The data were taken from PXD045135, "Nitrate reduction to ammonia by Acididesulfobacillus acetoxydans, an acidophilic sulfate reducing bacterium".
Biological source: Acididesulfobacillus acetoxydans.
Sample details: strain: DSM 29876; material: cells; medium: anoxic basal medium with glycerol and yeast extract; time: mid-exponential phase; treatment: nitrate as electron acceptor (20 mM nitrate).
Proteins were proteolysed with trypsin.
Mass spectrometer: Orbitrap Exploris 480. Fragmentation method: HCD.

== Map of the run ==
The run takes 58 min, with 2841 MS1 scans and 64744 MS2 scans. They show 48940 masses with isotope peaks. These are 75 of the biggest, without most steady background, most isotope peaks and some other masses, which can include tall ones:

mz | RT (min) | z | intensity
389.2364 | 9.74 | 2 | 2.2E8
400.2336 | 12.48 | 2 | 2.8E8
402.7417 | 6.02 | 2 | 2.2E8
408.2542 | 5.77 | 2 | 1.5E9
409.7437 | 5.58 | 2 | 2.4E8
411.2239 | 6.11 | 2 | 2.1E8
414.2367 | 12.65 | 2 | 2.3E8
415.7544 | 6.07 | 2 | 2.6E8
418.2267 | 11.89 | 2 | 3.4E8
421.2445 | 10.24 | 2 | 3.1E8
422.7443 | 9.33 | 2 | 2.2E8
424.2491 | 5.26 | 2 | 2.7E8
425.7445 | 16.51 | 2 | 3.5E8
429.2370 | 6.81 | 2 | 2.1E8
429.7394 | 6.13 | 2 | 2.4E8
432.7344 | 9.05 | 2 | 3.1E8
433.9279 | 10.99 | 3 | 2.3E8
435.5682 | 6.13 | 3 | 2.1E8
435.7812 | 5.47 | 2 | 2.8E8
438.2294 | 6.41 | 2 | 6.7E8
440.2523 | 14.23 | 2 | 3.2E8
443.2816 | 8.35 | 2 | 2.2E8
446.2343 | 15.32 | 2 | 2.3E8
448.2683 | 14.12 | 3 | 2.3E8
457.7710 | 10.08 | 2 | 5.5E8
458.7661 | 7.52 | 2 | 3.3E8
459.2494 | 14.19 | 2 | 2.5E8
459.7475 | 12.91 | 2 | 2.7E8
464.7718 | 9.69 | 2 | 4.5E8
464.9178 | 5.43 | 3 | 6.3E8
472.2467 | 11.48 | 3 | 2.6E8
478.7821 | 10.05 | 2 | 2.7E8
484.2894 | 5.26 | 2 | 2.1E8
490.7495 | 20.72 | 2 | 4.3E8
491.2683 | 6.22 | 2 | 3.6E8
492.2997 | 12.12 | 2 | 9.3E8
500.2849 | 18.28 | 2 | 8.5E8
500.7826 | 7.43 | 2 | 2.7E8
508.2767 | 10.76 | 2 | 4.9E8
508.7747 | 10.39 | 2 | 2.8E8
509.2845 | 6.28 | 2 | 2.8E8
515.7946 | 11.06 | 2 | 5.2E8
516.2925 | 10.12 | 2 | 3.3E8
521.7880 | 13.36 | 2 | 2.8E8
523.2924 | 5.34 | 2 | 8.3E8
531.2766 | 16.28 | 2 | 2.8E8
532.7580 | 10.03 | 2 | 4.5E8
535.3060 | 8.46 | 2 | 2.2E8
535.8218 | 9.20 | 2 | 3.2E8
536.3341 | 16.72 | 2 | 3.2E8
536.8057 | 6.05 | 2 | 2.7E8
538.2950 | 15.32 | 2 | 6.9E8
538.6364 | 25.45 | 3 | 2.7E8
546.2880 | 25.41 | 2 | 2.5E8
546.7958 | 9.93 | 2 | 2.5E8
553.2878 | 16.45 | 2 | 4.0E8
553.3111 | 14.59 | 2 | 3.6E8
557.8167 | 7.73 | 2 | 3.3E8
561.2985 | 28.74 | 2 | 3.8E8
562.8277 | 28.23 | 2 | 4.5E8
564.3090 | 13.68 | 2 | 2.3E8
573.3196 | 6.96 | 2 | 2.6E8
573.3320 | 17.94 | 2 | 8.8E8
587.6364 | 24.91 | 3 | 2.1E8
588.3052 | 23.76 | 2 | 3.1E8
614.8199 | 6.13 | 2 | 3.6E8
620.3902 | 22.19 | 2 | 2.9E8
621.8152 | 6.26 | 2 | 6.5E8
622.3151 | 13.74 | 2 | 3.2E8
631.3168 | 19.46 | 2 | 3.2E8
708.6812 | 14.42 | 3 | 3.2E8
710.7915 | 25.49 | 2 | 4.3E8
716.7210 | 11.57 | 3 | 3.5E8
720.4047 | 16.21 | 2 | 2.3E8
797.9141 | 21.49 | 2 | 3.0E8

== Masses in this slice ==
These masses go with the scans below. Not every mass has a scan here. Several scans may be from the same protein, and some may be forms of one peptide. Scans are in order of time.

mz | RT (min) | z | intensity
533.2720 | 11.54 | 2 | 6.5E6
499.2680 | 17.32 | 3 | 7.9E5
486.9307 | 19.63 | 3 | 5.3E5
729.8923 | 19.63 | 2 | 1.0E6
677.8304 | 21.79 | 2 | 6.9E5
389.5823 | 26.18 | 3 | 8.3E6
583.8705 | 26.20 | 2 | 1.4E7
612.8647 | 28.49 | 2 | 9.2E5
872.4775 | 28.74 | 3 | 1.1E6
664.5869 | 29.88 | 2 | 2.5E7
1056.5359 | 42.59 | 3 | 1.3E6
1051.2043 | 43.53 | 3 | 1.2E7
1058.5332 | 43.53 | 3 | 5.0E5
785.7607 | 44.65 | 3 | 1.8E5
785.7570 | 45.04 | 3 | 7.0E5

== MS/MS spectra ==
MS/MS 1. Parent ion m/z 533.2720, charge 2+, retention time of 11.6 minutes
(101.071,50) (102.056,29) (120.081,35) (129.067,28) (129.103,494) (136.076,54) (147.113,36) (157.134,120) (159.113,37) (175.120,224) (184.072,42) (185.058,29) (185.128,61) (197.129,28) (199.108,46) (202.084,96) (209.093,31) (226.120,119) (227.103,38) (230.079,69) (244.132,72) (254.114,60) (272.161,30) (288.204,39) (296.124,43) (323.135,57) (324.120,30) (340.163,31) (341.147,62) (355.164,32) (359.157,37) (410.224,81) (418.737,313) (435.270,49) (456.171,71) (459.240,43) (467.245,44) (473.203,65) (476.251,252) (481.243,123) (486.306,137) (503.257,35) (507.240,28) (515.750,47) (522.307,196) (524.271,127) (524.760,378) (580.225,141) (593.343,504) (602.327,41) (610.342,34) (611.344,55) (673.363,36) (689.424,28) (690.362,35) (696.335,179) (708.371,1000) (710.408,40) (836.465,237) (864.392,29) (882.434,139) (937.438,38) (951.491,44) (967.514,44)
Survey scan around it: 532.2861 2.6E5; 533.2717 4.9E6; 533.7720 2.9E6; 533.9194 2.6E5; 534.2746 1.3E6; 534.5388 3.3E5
Candidates, best first:
1. NDKDASFLR, 99%
Source protein: Carbon monoxide dehydrogenase accessory protein CooC (DEACI_1306, A0A8S0X5P8)
Fragment matches: 175.120 (y1), 288.204 (y2), 435.270 (y3), 522.307 (y4), 593.343 (y5), 708.371 (y6), 836.465 (y7), 418.737 (y7^2), 951.491 (y8), 476.251 (y8^2), 230.079 (b2), 473.203 (b4), 690.362 (y6-H2O), 410.224 (y7-NH3^2), 467.245 (y8-H2O^2), 340.163 (b3-H2O), 341.147 (b3-NH3), 456.171 (b4-NH3), 202.084 (a2), 524.271 (parent-H2O^2), 524.760 (parent-NH3^2), 244.132 (int(DK)), 359.157 (int(DKD)), 120.081 (imm F)

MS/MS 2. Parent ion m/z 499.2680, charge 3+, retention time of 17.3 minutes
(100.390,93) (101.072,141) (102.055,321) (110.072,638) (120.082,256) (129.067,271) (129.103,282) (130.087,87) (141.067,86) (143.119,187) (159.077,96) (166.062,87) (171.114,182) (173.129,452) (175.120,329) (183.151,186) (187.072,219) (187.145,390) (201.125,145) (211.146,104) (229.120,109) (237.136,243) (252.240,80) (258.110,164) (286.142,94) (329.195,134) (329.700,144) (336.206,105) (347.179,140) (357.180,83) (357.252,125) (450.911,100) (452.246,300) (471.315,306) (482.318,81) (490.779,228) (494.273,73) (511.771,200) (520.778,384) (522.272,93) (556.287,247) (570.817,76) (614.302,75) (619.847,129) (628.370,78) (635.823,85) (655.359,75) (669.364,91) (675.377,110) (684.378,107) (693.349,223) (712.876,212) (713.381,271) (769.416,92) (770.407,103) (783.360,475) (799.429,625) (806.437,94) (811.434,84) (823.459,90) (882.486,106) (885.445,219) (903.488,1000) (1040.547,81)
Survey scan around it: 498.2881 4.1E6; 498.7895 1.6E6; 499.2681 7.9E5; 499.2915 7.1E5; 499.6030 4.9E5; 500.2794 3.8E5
Candidates, best first:
1. AGEVVHPLHAFYR, 99%
Source protein: Probable molybdenum cofactor guanylyltransferase (mobA, A0A8S0XW06)
Fragment matches: 175.120 (y1), 556.287 (y4), 693.349 (y5), 347.179 (y5^2), 806.437 (y6), 903.488 (y7), 452.246 (y7^2), 1040.547 (y8), 520.778 (y8^2), 619.847 (y10^2), 684.378 (y11^2), 712.876 (y12^2), 129.067 (b2), 258.110 (b3), 357.180 (b4), 101.072 (a2), 286.142 (int(GEV)), 336.206 (int(VVH)), 102.055 (imm E), 110.072 (imm H), 120.082 (imm F), 713.381 (y12^2+i)

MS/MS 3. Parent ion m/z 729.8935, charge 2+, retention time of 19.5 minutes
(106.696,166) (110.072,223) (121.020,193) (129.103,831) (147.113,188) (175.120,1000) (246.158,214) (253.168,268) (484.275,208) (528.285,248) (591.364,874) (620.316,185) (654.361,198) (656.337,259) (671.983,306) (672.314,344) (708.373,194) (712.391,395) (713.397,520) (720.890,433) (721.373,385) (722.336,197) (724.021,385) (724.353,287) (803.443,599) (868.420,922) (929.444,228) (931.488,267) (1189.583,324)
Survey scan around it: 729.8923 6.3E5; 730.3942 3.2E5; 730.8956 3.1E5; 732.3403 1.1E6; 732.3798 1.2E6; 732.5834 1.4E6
Candidates, best first:
1. IREEQPDVIGFR, 90%
Source protein: B12-binding domain protein (DEACI_1029, A0A8S0XAT8)
Fragment matches: 175.120 (y1), 591.364 (y5), 803.443 (y7), 1189.583 (y10), 528.285 (b4), 656.337 (b5), 868.420 (b7), 253.168 (b2-NH3), 720.890 (parent-H2O^2), 721.373 (parent-NH3^2)

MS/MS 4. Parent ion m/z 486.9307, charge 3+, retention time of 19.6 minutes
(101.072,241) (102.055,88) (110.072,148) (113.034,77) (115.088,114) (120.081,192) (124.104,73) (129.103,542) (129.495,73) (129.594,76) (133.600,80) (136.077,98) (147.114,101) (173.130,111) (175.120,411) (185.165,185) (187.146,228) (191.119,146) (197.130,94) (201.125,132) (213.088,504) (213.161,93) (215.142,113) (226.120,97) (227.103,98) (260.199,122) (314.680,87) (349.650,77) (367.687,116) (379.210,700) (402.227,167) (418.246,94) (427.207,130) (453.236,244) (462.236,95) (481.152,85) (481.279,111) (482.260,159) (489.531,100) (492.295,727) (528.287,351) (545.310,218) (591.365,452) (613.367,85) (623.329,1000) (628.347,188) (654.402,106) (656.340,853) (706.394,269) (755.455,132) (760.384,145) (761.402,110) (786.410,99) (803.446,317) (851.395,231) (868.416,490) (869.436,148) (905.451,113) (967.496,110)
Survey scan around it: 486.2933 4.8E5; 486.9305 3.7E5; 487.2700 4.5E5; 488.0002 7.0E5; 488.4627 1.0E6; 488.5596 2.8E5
The same neutral mass as scan 3, at another charge and at about the same time. Recurring here: scan 3's b4, b5, b7, y1, y5 and y7.
Candidates, best first:
1. IREEQPDVIGFR, 99%
Source protein: B12-binding domain protein (DEACI_1029, A0A8S0XAT8)
Fragment matches: 175.120 (y1), 379.210 (y3), 492.295 (y4), 591.365 (y5), 706.394 (y6), 803.446 (y7), 402.227 (y7^2), 528.287 (b4), 656.340 (b5), 868.416 (b7), 967.496 (b8), 191.119 (b3-H2O^2), 851.395 (b7-NH3), 628.347 (a5), 185.165 (int(VI-CO)), 213.088 (int(PD)), 213.161 (int(VI)), 226.120 (int(QP)), 482.260 (int(PDVIG)), 101.072 (imm Q), 102.055 (imm E), 120.081 (imm F)

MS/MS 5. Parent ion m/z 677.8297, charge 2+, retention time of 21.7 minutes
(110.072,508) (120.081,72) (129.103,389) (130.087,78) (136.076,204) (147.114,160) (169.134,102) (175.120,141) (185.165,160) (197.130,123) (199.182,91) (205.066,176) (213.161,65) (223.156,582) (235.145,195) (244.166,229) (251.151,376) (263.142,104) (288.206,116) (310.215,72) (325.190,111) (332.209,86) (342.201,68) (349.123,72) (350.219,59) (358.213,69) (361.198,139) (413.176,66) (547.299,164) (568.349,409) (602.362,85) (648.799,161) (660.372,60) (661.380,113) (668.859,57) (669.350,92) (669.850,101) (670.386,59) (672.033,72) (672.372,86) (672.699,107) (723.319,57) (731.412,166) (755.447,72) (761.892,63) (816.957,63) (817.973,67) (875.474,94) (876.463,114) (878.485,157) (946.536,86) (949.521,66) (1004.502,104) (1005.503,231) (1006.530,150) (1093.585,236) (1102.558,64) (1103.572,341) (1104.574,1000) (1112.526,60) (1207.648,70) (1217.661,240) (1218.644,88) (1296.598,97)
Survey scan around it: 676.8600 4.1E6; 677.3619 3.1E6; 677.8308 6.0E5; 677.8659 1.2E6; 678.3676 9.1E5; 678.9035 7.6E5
Candidates, best first:
1. M(ox)GGSGAFYPLNPK, 99%
Source protein: Carbon monoxide dehydrogenase accessory protein CooC (DEACI_1306, A0A8S0X5P8)
Fragment matches: 147.114 (y1), 244.166 (y2), 358.213 (y3), 568.349 (y5), 731.412 (y6), 878.485 (y7), 949.521 (y8), 1006.530 (y9), 1093.585 (y10), 547.299 (y10^2), 205.066 (b2), 349.123 (b4), 129.103 (y1-H2O), 130.087 (y1-NH3), 723.319 (b8-CH4SO), 325.190 (int(PLN)), 120.081 (imm F), 136.076 (imm Y)

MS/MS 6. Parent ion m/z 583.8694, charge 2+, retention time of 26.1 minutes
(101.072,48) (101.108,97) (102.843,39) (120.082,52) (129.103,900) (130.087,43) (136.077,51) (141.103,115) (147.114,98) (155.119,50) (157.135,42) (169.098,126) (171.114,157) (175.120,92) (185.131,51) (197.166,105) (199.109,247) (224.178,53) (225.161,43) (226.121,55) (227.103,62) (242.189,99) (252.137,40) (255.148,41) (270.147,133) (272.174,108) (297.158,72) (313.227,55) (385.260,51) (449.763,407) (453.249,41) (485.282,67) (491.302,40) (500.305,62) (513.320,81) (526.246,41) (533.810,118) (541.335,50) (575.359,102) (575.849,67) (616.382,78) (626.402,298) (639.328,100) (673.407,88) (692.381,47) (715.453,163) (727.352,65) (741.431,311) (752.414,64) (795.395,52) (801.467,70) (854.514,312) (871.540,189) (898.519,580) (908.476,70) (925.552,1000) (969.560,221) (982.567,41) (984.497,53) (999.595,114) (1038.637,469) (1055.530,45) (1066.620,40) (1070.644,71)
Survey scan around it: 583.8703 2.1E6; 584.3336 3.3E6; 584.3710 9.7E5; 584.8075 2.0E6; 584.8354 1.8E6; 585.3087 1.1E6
Candidates, best first:
1. KLALDLQIPR, 99%
Source protein: Carbon monoxide dehydrogenase accessory protein CooC (DEACI_1306, A0A8S0X5P8)
Fragment matches: 175.120 (y1), 272.174 (y2), 385.260 (y3), 513.320 (y4), 626.402 (y5), 741.431 (y6), 854.514 (y7), 925.552 (y8), 1038.637 (y9), 242.189 (b2), 313.227 (b3), 541.335 (b5), 255.148 (y2-NH3), 224.178 (b2-H2O), 225.161 (b2-NH3), 101.108 (a1), 575.359 (parent-NH3^2), 101.072 (imm Q)
Apparently also in the isolation window: TPAPQWNLIK (2+, m/z 584.34): 147.114 (y1), 199.109 (b2), 270.147 (b3), 673.407 (y5), 801.467 (y6), 898.519 (y7), 969.560 (y8)

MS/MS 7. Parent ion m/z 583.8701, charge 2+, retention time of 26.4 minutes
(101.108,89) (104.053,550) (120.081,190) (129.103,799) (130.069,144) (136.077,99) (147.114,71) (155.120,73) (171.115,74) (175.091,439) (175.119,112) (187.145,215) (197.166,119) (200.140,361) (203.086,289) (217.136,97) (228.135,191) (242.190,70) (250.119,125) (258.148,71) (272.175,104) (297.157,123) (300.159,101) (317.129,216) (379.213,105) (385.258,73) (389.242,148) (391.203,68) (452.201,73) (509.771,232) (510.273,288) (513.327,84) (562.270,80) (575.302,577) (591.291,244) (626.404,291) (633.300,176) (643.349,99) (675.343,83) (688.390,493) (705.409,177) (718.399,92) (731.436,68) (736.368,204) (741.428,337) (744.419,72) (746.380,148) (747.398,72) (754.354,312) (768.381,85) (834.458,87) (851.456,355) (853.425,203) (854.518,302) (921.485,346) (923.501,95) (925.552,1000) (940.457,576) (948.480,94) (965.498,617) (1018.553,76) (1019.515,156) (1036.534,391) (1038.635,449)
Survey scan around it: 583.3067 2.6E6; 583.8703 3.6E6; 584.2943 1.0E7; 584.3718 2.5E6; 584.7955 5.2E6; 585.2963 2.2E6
Same precursor as scan 6 and at about the same time. Recurring here: scan 6's y2, y3, y4, y5, y6, y7, y8 and y9.
Candidates, best first:
1. KLALDLQIPR, 99%
Source protein: Carbon monoxide dehydrogenase accessory protein CooC (DEACI_1306, A0A8S0X5P8)
Fragment matches: 175.119 (y1), 272.175 (y2), 385.258 (y3), 513.327 (y4), 626.404 (y5), 741.428 (y6), 854.518 (y7), 925.552 (y8), 1038.635 (y9), 242.190 (b2), 101.108 (a1)
Apparently also in the isolation window: NLSVYPDFGR (2+, m/z 584.30): 228.135 (b2), 379.213 (y3), 591.291 (y5), 754.354 (y6), 853.425 (y7), 940.457 (y8)

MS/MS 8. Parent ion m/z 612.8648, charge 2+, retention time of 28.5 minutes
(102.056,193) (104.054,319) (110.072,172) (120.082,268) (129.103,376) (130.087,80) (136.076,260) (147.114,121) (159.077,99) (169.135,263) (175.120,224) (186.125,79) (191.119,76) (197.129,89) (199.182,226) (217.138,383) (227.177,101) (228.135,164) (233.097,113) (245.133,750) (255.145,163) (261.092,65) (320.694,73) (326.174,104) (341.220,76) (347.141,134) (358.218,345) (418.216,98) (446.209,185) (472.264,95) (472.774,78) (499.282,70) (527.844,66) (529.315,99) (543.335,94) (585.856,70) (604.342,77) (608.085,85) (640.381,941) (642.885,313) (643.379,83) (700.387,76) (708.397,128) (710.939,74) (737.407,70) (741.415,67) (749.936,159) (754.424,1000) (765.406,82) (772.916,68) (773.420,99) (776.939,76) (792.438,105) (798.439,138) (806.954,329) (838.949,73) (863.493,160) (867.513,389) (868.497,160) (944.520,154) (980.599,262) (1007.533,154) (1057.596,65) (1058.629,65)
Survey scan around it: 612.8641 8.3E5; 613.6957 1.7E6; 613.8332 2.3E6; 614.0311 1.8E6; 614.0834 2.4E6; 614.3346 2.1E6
Candidates, best first:
1. IMLINPPASLR, 99%
Source protein: B12-binding domain protein (DEACI_1029, A0A8S0XAT8)
Fragment matches: 175.120 (y1), 640.381 (y6), 320.694 (y6^2), 754.424 (y7), 867.513 (y8), 980.599 (y9), 245.133 (b2), 358.218 (b3), 217.138 (a2), 159.077 (int(AS)), 199.182 (int(LI-CO)), 227.177 (int(LI)), 228.135 (int(IN)), 341.220 (int(LIN)), 472.264 (int(MLIN)), 104.054 (imm M)

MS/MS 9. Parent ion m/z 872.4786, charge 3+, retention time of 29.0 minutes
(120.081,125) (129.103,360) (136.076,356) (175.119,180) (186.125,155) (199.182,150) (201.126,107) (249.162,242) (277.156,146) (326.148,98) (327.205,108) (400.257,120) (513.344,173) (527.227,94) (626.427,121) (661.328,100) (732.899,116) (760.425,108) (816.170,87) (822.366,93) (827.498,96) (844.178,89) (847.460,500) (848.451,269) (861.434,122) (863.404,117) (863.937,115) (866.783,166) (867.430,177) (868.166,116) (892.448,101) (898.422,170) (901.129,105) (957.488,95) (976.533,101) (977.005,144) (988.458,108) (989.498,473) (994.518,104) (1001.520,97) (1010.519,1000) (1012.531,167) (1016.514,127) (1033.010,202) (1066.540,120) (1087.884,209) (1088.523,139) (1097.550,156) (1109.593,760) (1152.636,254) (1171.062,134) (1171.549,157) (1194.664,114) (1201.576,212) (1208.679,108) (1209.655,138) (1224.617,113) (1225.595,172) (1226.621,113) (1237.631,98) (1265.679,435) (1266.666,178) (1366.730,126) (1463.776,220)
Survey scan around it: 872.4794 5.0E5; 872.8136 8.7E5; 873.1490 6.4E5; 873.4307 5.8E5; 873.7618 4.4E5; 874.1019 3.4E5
Candidates, best first:
1. TKAVLINSPNNPTGVVYSEETILR, 99%
Source protein: Aminotransferase (DEACI_0575, A0A8S0WNT7)
Fragment matches: 175.119 (y1), 760.425 (y6), 847.460 (y7), 1010.519 (y8), 1109.593 (y9), 1265.679 (y11), 1366.730 (y12), 1463.776 (y13), 400.257 (b4), 513.344 (b5), 626.427 (b6), 827.498 (b8), 1152.636 (b11), 326.148 (int(PNN)), 136.076 (imm Y)

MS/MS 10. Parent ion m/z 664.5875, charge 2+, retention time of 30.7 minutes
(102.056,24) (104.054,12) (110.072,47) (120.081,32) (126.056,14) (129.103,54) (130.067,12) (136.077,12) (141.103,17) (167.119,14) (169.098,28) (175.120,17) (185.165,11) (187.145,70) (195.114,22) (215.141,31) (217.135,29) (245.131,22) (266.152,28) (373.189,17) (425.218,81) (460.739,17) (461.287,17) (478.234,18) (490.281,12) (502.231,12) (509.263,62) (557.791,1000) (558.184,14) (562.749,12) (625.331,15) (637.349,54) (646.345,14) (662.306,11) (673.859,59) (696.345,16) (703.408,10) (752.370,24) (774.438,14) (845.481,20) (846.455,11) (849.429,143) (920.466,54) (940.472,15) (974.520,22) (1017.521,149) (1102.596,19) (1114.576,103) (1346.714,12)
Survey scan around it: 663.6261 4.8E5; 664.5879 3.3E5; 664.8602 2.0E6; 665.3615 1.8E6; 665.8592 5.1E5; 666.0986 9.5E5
Candidates, best first: unknown
Part of the spectrum fits: TLPPAPDFAPFR (2+, m/z 664.86): 175.120 (y1), 215.141 (b2), 490.281 (y4), 637.349 (y5), 752.370 (y6), 849.429 (y7), 920.466 (y8), 1017.521 (y9)

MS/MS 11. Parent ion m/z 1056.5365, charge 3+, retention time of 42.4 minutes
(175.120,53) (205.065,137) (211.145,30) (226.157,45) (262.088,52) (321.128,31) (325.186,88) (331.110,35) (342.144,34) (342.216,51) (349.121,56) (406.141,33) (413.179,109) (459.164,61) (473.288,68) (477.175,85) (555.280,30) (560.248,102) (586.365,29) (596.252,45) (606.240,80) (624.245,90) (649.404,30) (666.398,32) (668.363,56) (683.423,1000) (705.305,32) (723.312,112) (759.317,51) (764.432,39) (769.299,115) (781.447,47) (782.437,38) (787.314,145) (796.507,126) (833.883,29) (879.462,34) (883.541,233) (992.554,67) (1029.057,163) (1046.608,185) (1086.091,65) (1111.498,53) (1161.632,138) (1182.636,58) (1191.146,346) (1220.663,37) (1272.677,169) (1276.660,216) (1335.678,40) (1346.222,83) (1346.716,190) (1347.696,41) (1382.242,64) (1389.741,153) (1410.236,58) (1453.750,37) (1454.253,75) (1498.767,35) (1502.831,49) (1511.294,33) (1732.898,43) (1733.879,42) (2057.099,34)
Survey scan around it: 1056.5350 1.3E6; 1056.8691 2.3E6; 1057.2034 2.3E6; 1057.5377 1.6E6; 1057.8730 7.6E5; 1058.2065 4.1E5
Compared with scan 5, the neutral mass is about 1812.94 Da heavier. The peaks in common include that scan's b2 and b4. Shifted by that mass, divided by the ion's charge: that scan's y2 to 2057.099 (y18 here), y10^2 to 1453.750 (y26^2 here).
Candidates, best first:
1. M(ox)GGSGAFYPLNPKVDDILDDYSIPLGQIR, 99%
Source protein: Carbon monoxide dehydrogenase accessory protein CooC (DEACI_1306, A0A8S0X5P8)
Fragment matches: 175.120 (y1), 473.288 (y4), 586.365 (y5), 683.423 (y6), 342.216 (y6^2), 796.507 (y7), 883.541 (y8), 1046.608 (y9), 1161.632 (y10), 1276.660 (y11), 1389.741 (y12), 1502.831 (y13), 1732.898 (y15), 2057.099 (y18), 1029.057 (y18^2), 1086.091 (y19^2), 1191.146 (y21^2), 1272.677 (y22^2), 1346.222 (y23^2), 1410.236 (y25^2), 1453.750 (y26^2), 205.065 (b2), 262.088 (b3), 349.121 (b4), 406.141 (b5), 477.175 (b6), 624.245 (b7), 787.314 (b8), 1111.498 (b11), 666.398 (y6-NH3), 1182.636 (y21-NH3^2), 331.110 (b4-H2O), 342.144 (b5-CH4SO), 413.179 (b6-CH4SO), 459.164 (b6-H2O), 560.248 (b7-CH4SO), 606.240 (b7-H2O), 723.312 (b8-CH4SO), 769.299 (b8-H2O), 596.252 (a7), 759.317 (a8), 211.145 (int(PL)), 226.157 (int(PK)), 325.186 (int(PLN)), 555.280 (int(PKVDD)), 649.404 (int(PLNPKV)), 668.363 (int(PKVDDI)), 1346.716 (y23^2+i), 1454.253 (y26^2+i)

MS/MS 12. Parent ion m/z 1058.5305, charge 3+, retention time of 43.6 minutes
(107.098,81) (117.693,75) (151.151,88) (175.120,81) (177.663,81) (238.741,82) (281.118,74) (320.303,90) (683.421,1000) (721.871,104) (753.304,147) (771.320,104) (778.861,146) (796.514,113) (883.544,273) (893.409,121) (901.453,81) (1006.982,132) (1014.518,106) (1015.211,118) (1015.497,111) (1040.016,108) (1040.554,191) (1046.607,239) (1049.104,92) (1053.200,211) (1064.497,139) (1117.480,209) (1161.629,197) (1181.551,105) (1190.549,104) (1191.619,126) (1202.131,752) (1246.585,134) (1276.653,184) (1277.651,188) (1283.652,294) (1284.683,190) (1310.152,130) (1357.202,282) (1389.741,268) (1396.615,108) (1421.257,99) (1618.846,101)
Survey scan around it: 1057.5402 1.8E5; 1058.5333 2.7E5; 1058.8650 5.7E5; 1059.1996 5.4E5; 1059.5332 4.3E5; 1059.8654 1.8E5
Candidates, best first:
1. MGGSGAFYPLNPKVDDILDDYSIPLGQIR and a sodium ion in place of a proton (+21.982 Da), position not fixed by the fragments, 40%
2. something else, 60%
Source protein: Carbon monoxide dehydrogenase accessory protein CooC (DEACI_1306, A0A8S0X5P8), if the peptide is right
Fragment matches: 175.120 (y1), 683.421 (y6), 796.514 (y7), 883.544 (y8), 1046.607 (y9), 1161.629 (y10), 1276.653 (y11), 1389.741 (y12), 1202.131 (y21^2), 1283.652 (y22^2), 1357.202 (y23^2), 771.320 (b8), 778.861 (b15^2), 1006.982 (b19^2), 1064.497 (b20^2), 753.304 (b8-H2O), 1277.651 (y11+i)

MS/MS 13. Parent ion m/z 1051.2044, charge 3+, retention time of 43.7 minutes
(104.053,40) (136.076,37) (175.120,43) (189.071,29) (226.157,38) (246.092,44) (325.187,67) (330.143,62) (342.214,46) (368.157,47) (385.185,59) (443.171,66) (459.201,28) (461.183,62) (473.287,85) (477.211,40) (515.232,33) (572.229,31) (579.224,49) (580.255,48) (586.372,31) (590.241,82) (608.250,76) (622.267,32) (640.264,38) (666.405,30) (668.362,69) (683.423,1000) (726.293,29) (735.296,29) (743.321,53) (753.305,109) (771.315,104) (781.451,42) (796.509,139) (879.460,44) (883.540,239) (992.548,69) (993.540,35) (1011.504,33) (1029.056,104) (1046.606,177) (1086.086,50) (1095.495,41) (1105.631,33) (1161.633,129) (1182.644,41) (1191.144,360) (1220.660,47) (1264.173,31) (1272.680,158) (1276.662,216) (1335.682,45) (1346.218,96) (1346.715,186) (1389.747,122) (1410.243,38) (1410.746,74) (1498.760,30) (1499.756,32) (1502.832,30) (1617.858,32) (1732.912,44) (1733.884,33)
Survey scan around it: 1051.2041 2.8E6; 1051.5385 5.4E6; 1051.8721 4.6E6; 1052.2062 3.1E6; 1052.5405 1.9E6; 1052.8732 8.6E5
Relative to scan 11, this peptide measures about 16.00 Da lighter. The peaks in common include that scan's y12, y13, y18^2, y19^2, y21^2, y22^2, y23^2 and y25^2. Moved by the same mass: that scan's b2 to 189.071, b3 to 246.092, b6 to 461.183, b7 to 608.250, b8 to 771.315.
Candidates, best first:
1. MGGSGAFYPLNPKVDDILDDYSIPLGQIR, 99%
Source protein: Carbon monoxide dehydrogenase accessory protein CooC (DEACI_1306, A0A8S0X5P8)
Fragment matches: 175.120 (y1), 473.287 (y4), 586.372 (y5), 683.423 (y6), 342.214 (y6^2), 796.509 (y7), 883.540 (y8), 1046.606 (y9), 1161.633 (y10), 1276.662 (y11), 1389.747 (y12), 1502.832 (y13), 1617.858 (y14), 1029.056 (y18^2), 1086.086 (y19^2), 1191.144 (y21^2), 1272.680 (y22^2), 1346.218 (y23^2), 1410.243 (y25^2), 189.071 (b2), 246.092 (b3), 461.183 (b6), 608.250 (b7), 771.315 (b8), 1095.495 (b11), 1264.173 (y22-NH3^2), 443.171 (b6-H2O), 590.241 (b7-H2O), 753.305 (b8-H2O), 580.255 (a7), 743.321 (a8), 226.157 (int(PK)), 325.187 (int(PLN)), 668.362 (int(PKVDDI)), 104.053 (imm M), 136.076 (imm Y), 1346.715 (y23^2+i), 1410.746 (y25^2+i)

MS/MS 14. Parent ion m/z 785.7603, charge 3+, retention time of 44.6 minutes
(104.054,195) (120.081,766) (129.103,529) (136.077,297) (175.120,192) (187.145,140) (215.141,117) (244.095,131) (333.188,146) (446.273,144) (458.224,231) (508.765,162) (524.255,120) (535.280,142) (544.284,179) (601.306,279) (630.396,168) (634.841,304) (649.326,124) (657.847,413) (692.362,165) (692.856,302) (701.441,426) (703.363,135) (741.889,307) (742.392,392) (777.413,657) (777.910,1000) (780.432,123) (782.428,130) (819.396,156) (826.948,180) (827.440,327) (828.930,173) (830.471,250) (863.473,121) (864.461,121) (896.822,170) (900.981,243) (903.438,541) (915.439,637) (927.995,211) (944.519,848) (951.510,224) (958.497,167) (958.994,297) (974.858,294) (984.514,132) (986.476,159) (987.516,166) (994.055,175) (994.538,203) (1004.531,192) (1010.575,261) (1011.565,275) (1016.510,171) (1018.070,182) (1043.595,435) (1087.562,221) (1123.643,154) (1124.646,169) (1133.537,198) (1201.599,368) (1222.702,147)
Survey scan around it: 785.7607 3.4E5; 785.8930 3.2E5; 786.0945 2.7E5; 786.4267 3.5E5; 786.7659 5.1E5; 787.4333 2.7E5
Candidates, best first:
1. TLLNPKDEVIVFAPFFGEYR, 90%
Source protein: Aminotransferase (DEACI_0575, A0A8S0WNT7)
Fragment matches: 175.120 (y1), 524.255 (y4), 915.439 (y7), 458.224 (y7^2), 986.476 (y8), 1133.537 (y9), 215.141 (b2), 782.428 (b7), 1123.643 (b10), 1222.702 (b11), 187.145 (a2), 120.081 (imm F), 136.077 (imm Y), 1124.646 (b10+i)
Apparently also in the isolation window: RTPGFTGADLANLVNEAALLSAR (3+, m/z 786.43): 333.188 (y3), 446.273 (y4), 630.396 (y6), 830.471 (y8), 903.438 (b9), 944.519 (y9), 1043.595 (y10), 1087.562 (b11), 1201.599 (b12)

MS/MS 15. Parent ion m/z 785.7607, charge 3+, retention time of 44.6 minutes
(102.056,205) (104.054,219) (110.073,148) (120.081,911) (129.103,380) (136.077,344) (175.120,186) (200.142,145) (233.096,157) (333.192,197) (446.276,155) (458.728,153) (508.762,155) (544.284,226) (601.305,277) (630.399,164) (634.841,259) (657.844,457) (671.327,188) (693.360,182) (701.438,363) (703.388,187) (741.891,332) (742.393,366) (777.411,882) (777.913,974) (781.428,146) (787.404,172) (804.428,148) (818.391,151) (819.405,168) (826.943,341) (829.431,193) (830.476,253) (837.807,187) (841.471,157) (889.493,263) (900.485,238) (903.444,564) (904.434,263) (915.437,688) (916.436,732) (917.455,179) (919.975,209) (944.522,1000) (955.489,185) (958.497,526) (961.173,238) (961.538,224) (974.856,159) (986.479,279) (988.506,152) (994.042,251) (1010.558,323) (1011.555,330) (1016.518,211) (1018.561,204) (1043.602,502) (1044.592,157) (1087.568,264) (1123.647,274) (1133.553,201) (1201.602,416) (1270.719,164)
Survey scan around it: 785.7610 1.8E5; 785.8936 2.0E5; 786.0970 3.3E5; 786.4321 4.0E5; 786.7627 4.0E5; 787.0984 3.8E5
Same precursor as scan 14 and at about the same time. Recurring here: scan 14's b10, y1, y7, y8 and y9.
Candidates, best first:
1. TLLNPKDEVIVFAPFFGEYR, 90%
Source protein: Aminotransferase (DEACI_0575, A0A8S0WNT7)
Fragment matches: 175.120 (y1), 671.327 (y5), 818.391 (y6), 915.437 (y7), 986.479 (y8), 1133.553 (y9), 787.404 (y13^2), 1010.558 (b9), 1123.647 (b10), 102.056 (imm E), 120.081 (imm F), 136.077 (imm Y), 916.436 (y7+i), 1011.555 (b9+i)
Apparently also in the isolation window: RTPGFTGADLANLVNEAALLSAR (3+, m/z 786.43): 333.192 (y3), 446.276 (y4), 630.399 (y6), 701.438 (y7), 830.476 (y8), 903.444 (b9), 944.522 (y9), 1016.518 (b10), 1087.568 (b11), 1201.602 (b12), 1270.719 (y12)

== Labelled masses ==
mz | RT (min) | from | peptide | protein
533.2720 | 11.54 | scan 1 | NDKDASFLR | Carbon monoxide dehydrogenase accessory protein CooC (A0A8S0X5P8)
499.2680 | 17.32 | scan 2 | AGEVVHPLHAFYR | mobA
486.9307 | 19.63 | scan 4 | IREEQPDVIGFR | B12-binding domain protein (A0A8S0XAT8)
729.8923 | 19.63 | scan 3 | IREEQPDVIGFR | B12-binding domain protein (A0A8S0XAT8)
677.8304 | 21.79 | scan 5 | M(ox)GGSGAFYPLNPK | Carbon monoxide dehydrogenase accessory protein CooC (A0A8S0X5P8)
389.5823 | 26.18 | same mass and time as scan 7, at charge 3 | KLALDLQIPR | Carbon monoxide dehydrogenase accessory protein CooC (A0A8S0X5P8)
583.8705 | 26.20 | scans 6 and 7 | KLALDLQIPR | Carbon monoxide dehydrogenase accessory protein CooC (A0A8S0X5P8)
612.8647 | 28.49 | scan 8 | IMLINPPASLR | B12-binding domain protein (A0A8S0XAT8)
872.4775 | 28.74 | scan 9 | TKAVLINSPNNPTGVVYSEETILR | Aminotransferase (A0A8S0WNT7)
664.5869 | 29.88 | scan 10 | no label | -
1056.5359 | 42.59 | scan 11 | M(ox)GGSGAFYPLNPKVDDILDDYSIPLGQIR | Carbon monoxide dehydrogenase accessory protein CooC (A0A8S0X5P8)
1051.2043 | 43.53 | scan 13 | MGGSGAFYPLNPKVDDILDDYSIPLGQIR | Carbon monoxide dehydrogenase accessory protein CooC (A0A8S0X5P8)
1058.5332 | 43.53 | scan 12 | MGGSGAFYPLNPKVDDILDDYSIPLGQIR, carrying a sodium ion in place of a proton (+21.982 Da) at an undetermined site (only a guess) | Carbon monoxide dehydrogenase accessory protein CooC (A0A8S0X5P8), if the peptide is right
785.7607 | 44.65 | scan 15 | TLLNPKDEVIVFAPFFGEYR | Aminotransferase (A0A8S0WNT7)
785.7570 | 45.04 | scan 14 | TLLNPKDEVIVFAPFFGEYR | Aminotransferase (A0A8S0WNT7)

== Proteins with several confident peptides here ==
- Scans 1, 5, 6, 7, 11 and 13: 4 peptides of Carbon monoxide dehydrogenase accessory protein CooC (DEACI_1306, A0A8S0X5P8). These scans cover residues 70-98, 176-185 and 195-203 of its 253 residues. Scan 12 may belong here too.
- Scans 3, 4 and 8: 2 peptides of B12-binding domain protein (DEACI_1029, A0A8S0XAT8). These scans cover residues 8-18 and 62-73 of its 461 residues.
- Scans 9, 14 and 15: 2 peptides of Aminotransferase (DEACI_0575, A0A8S0WNT7). These scans cover residues 116-135 and 170-193 of its 394 residues.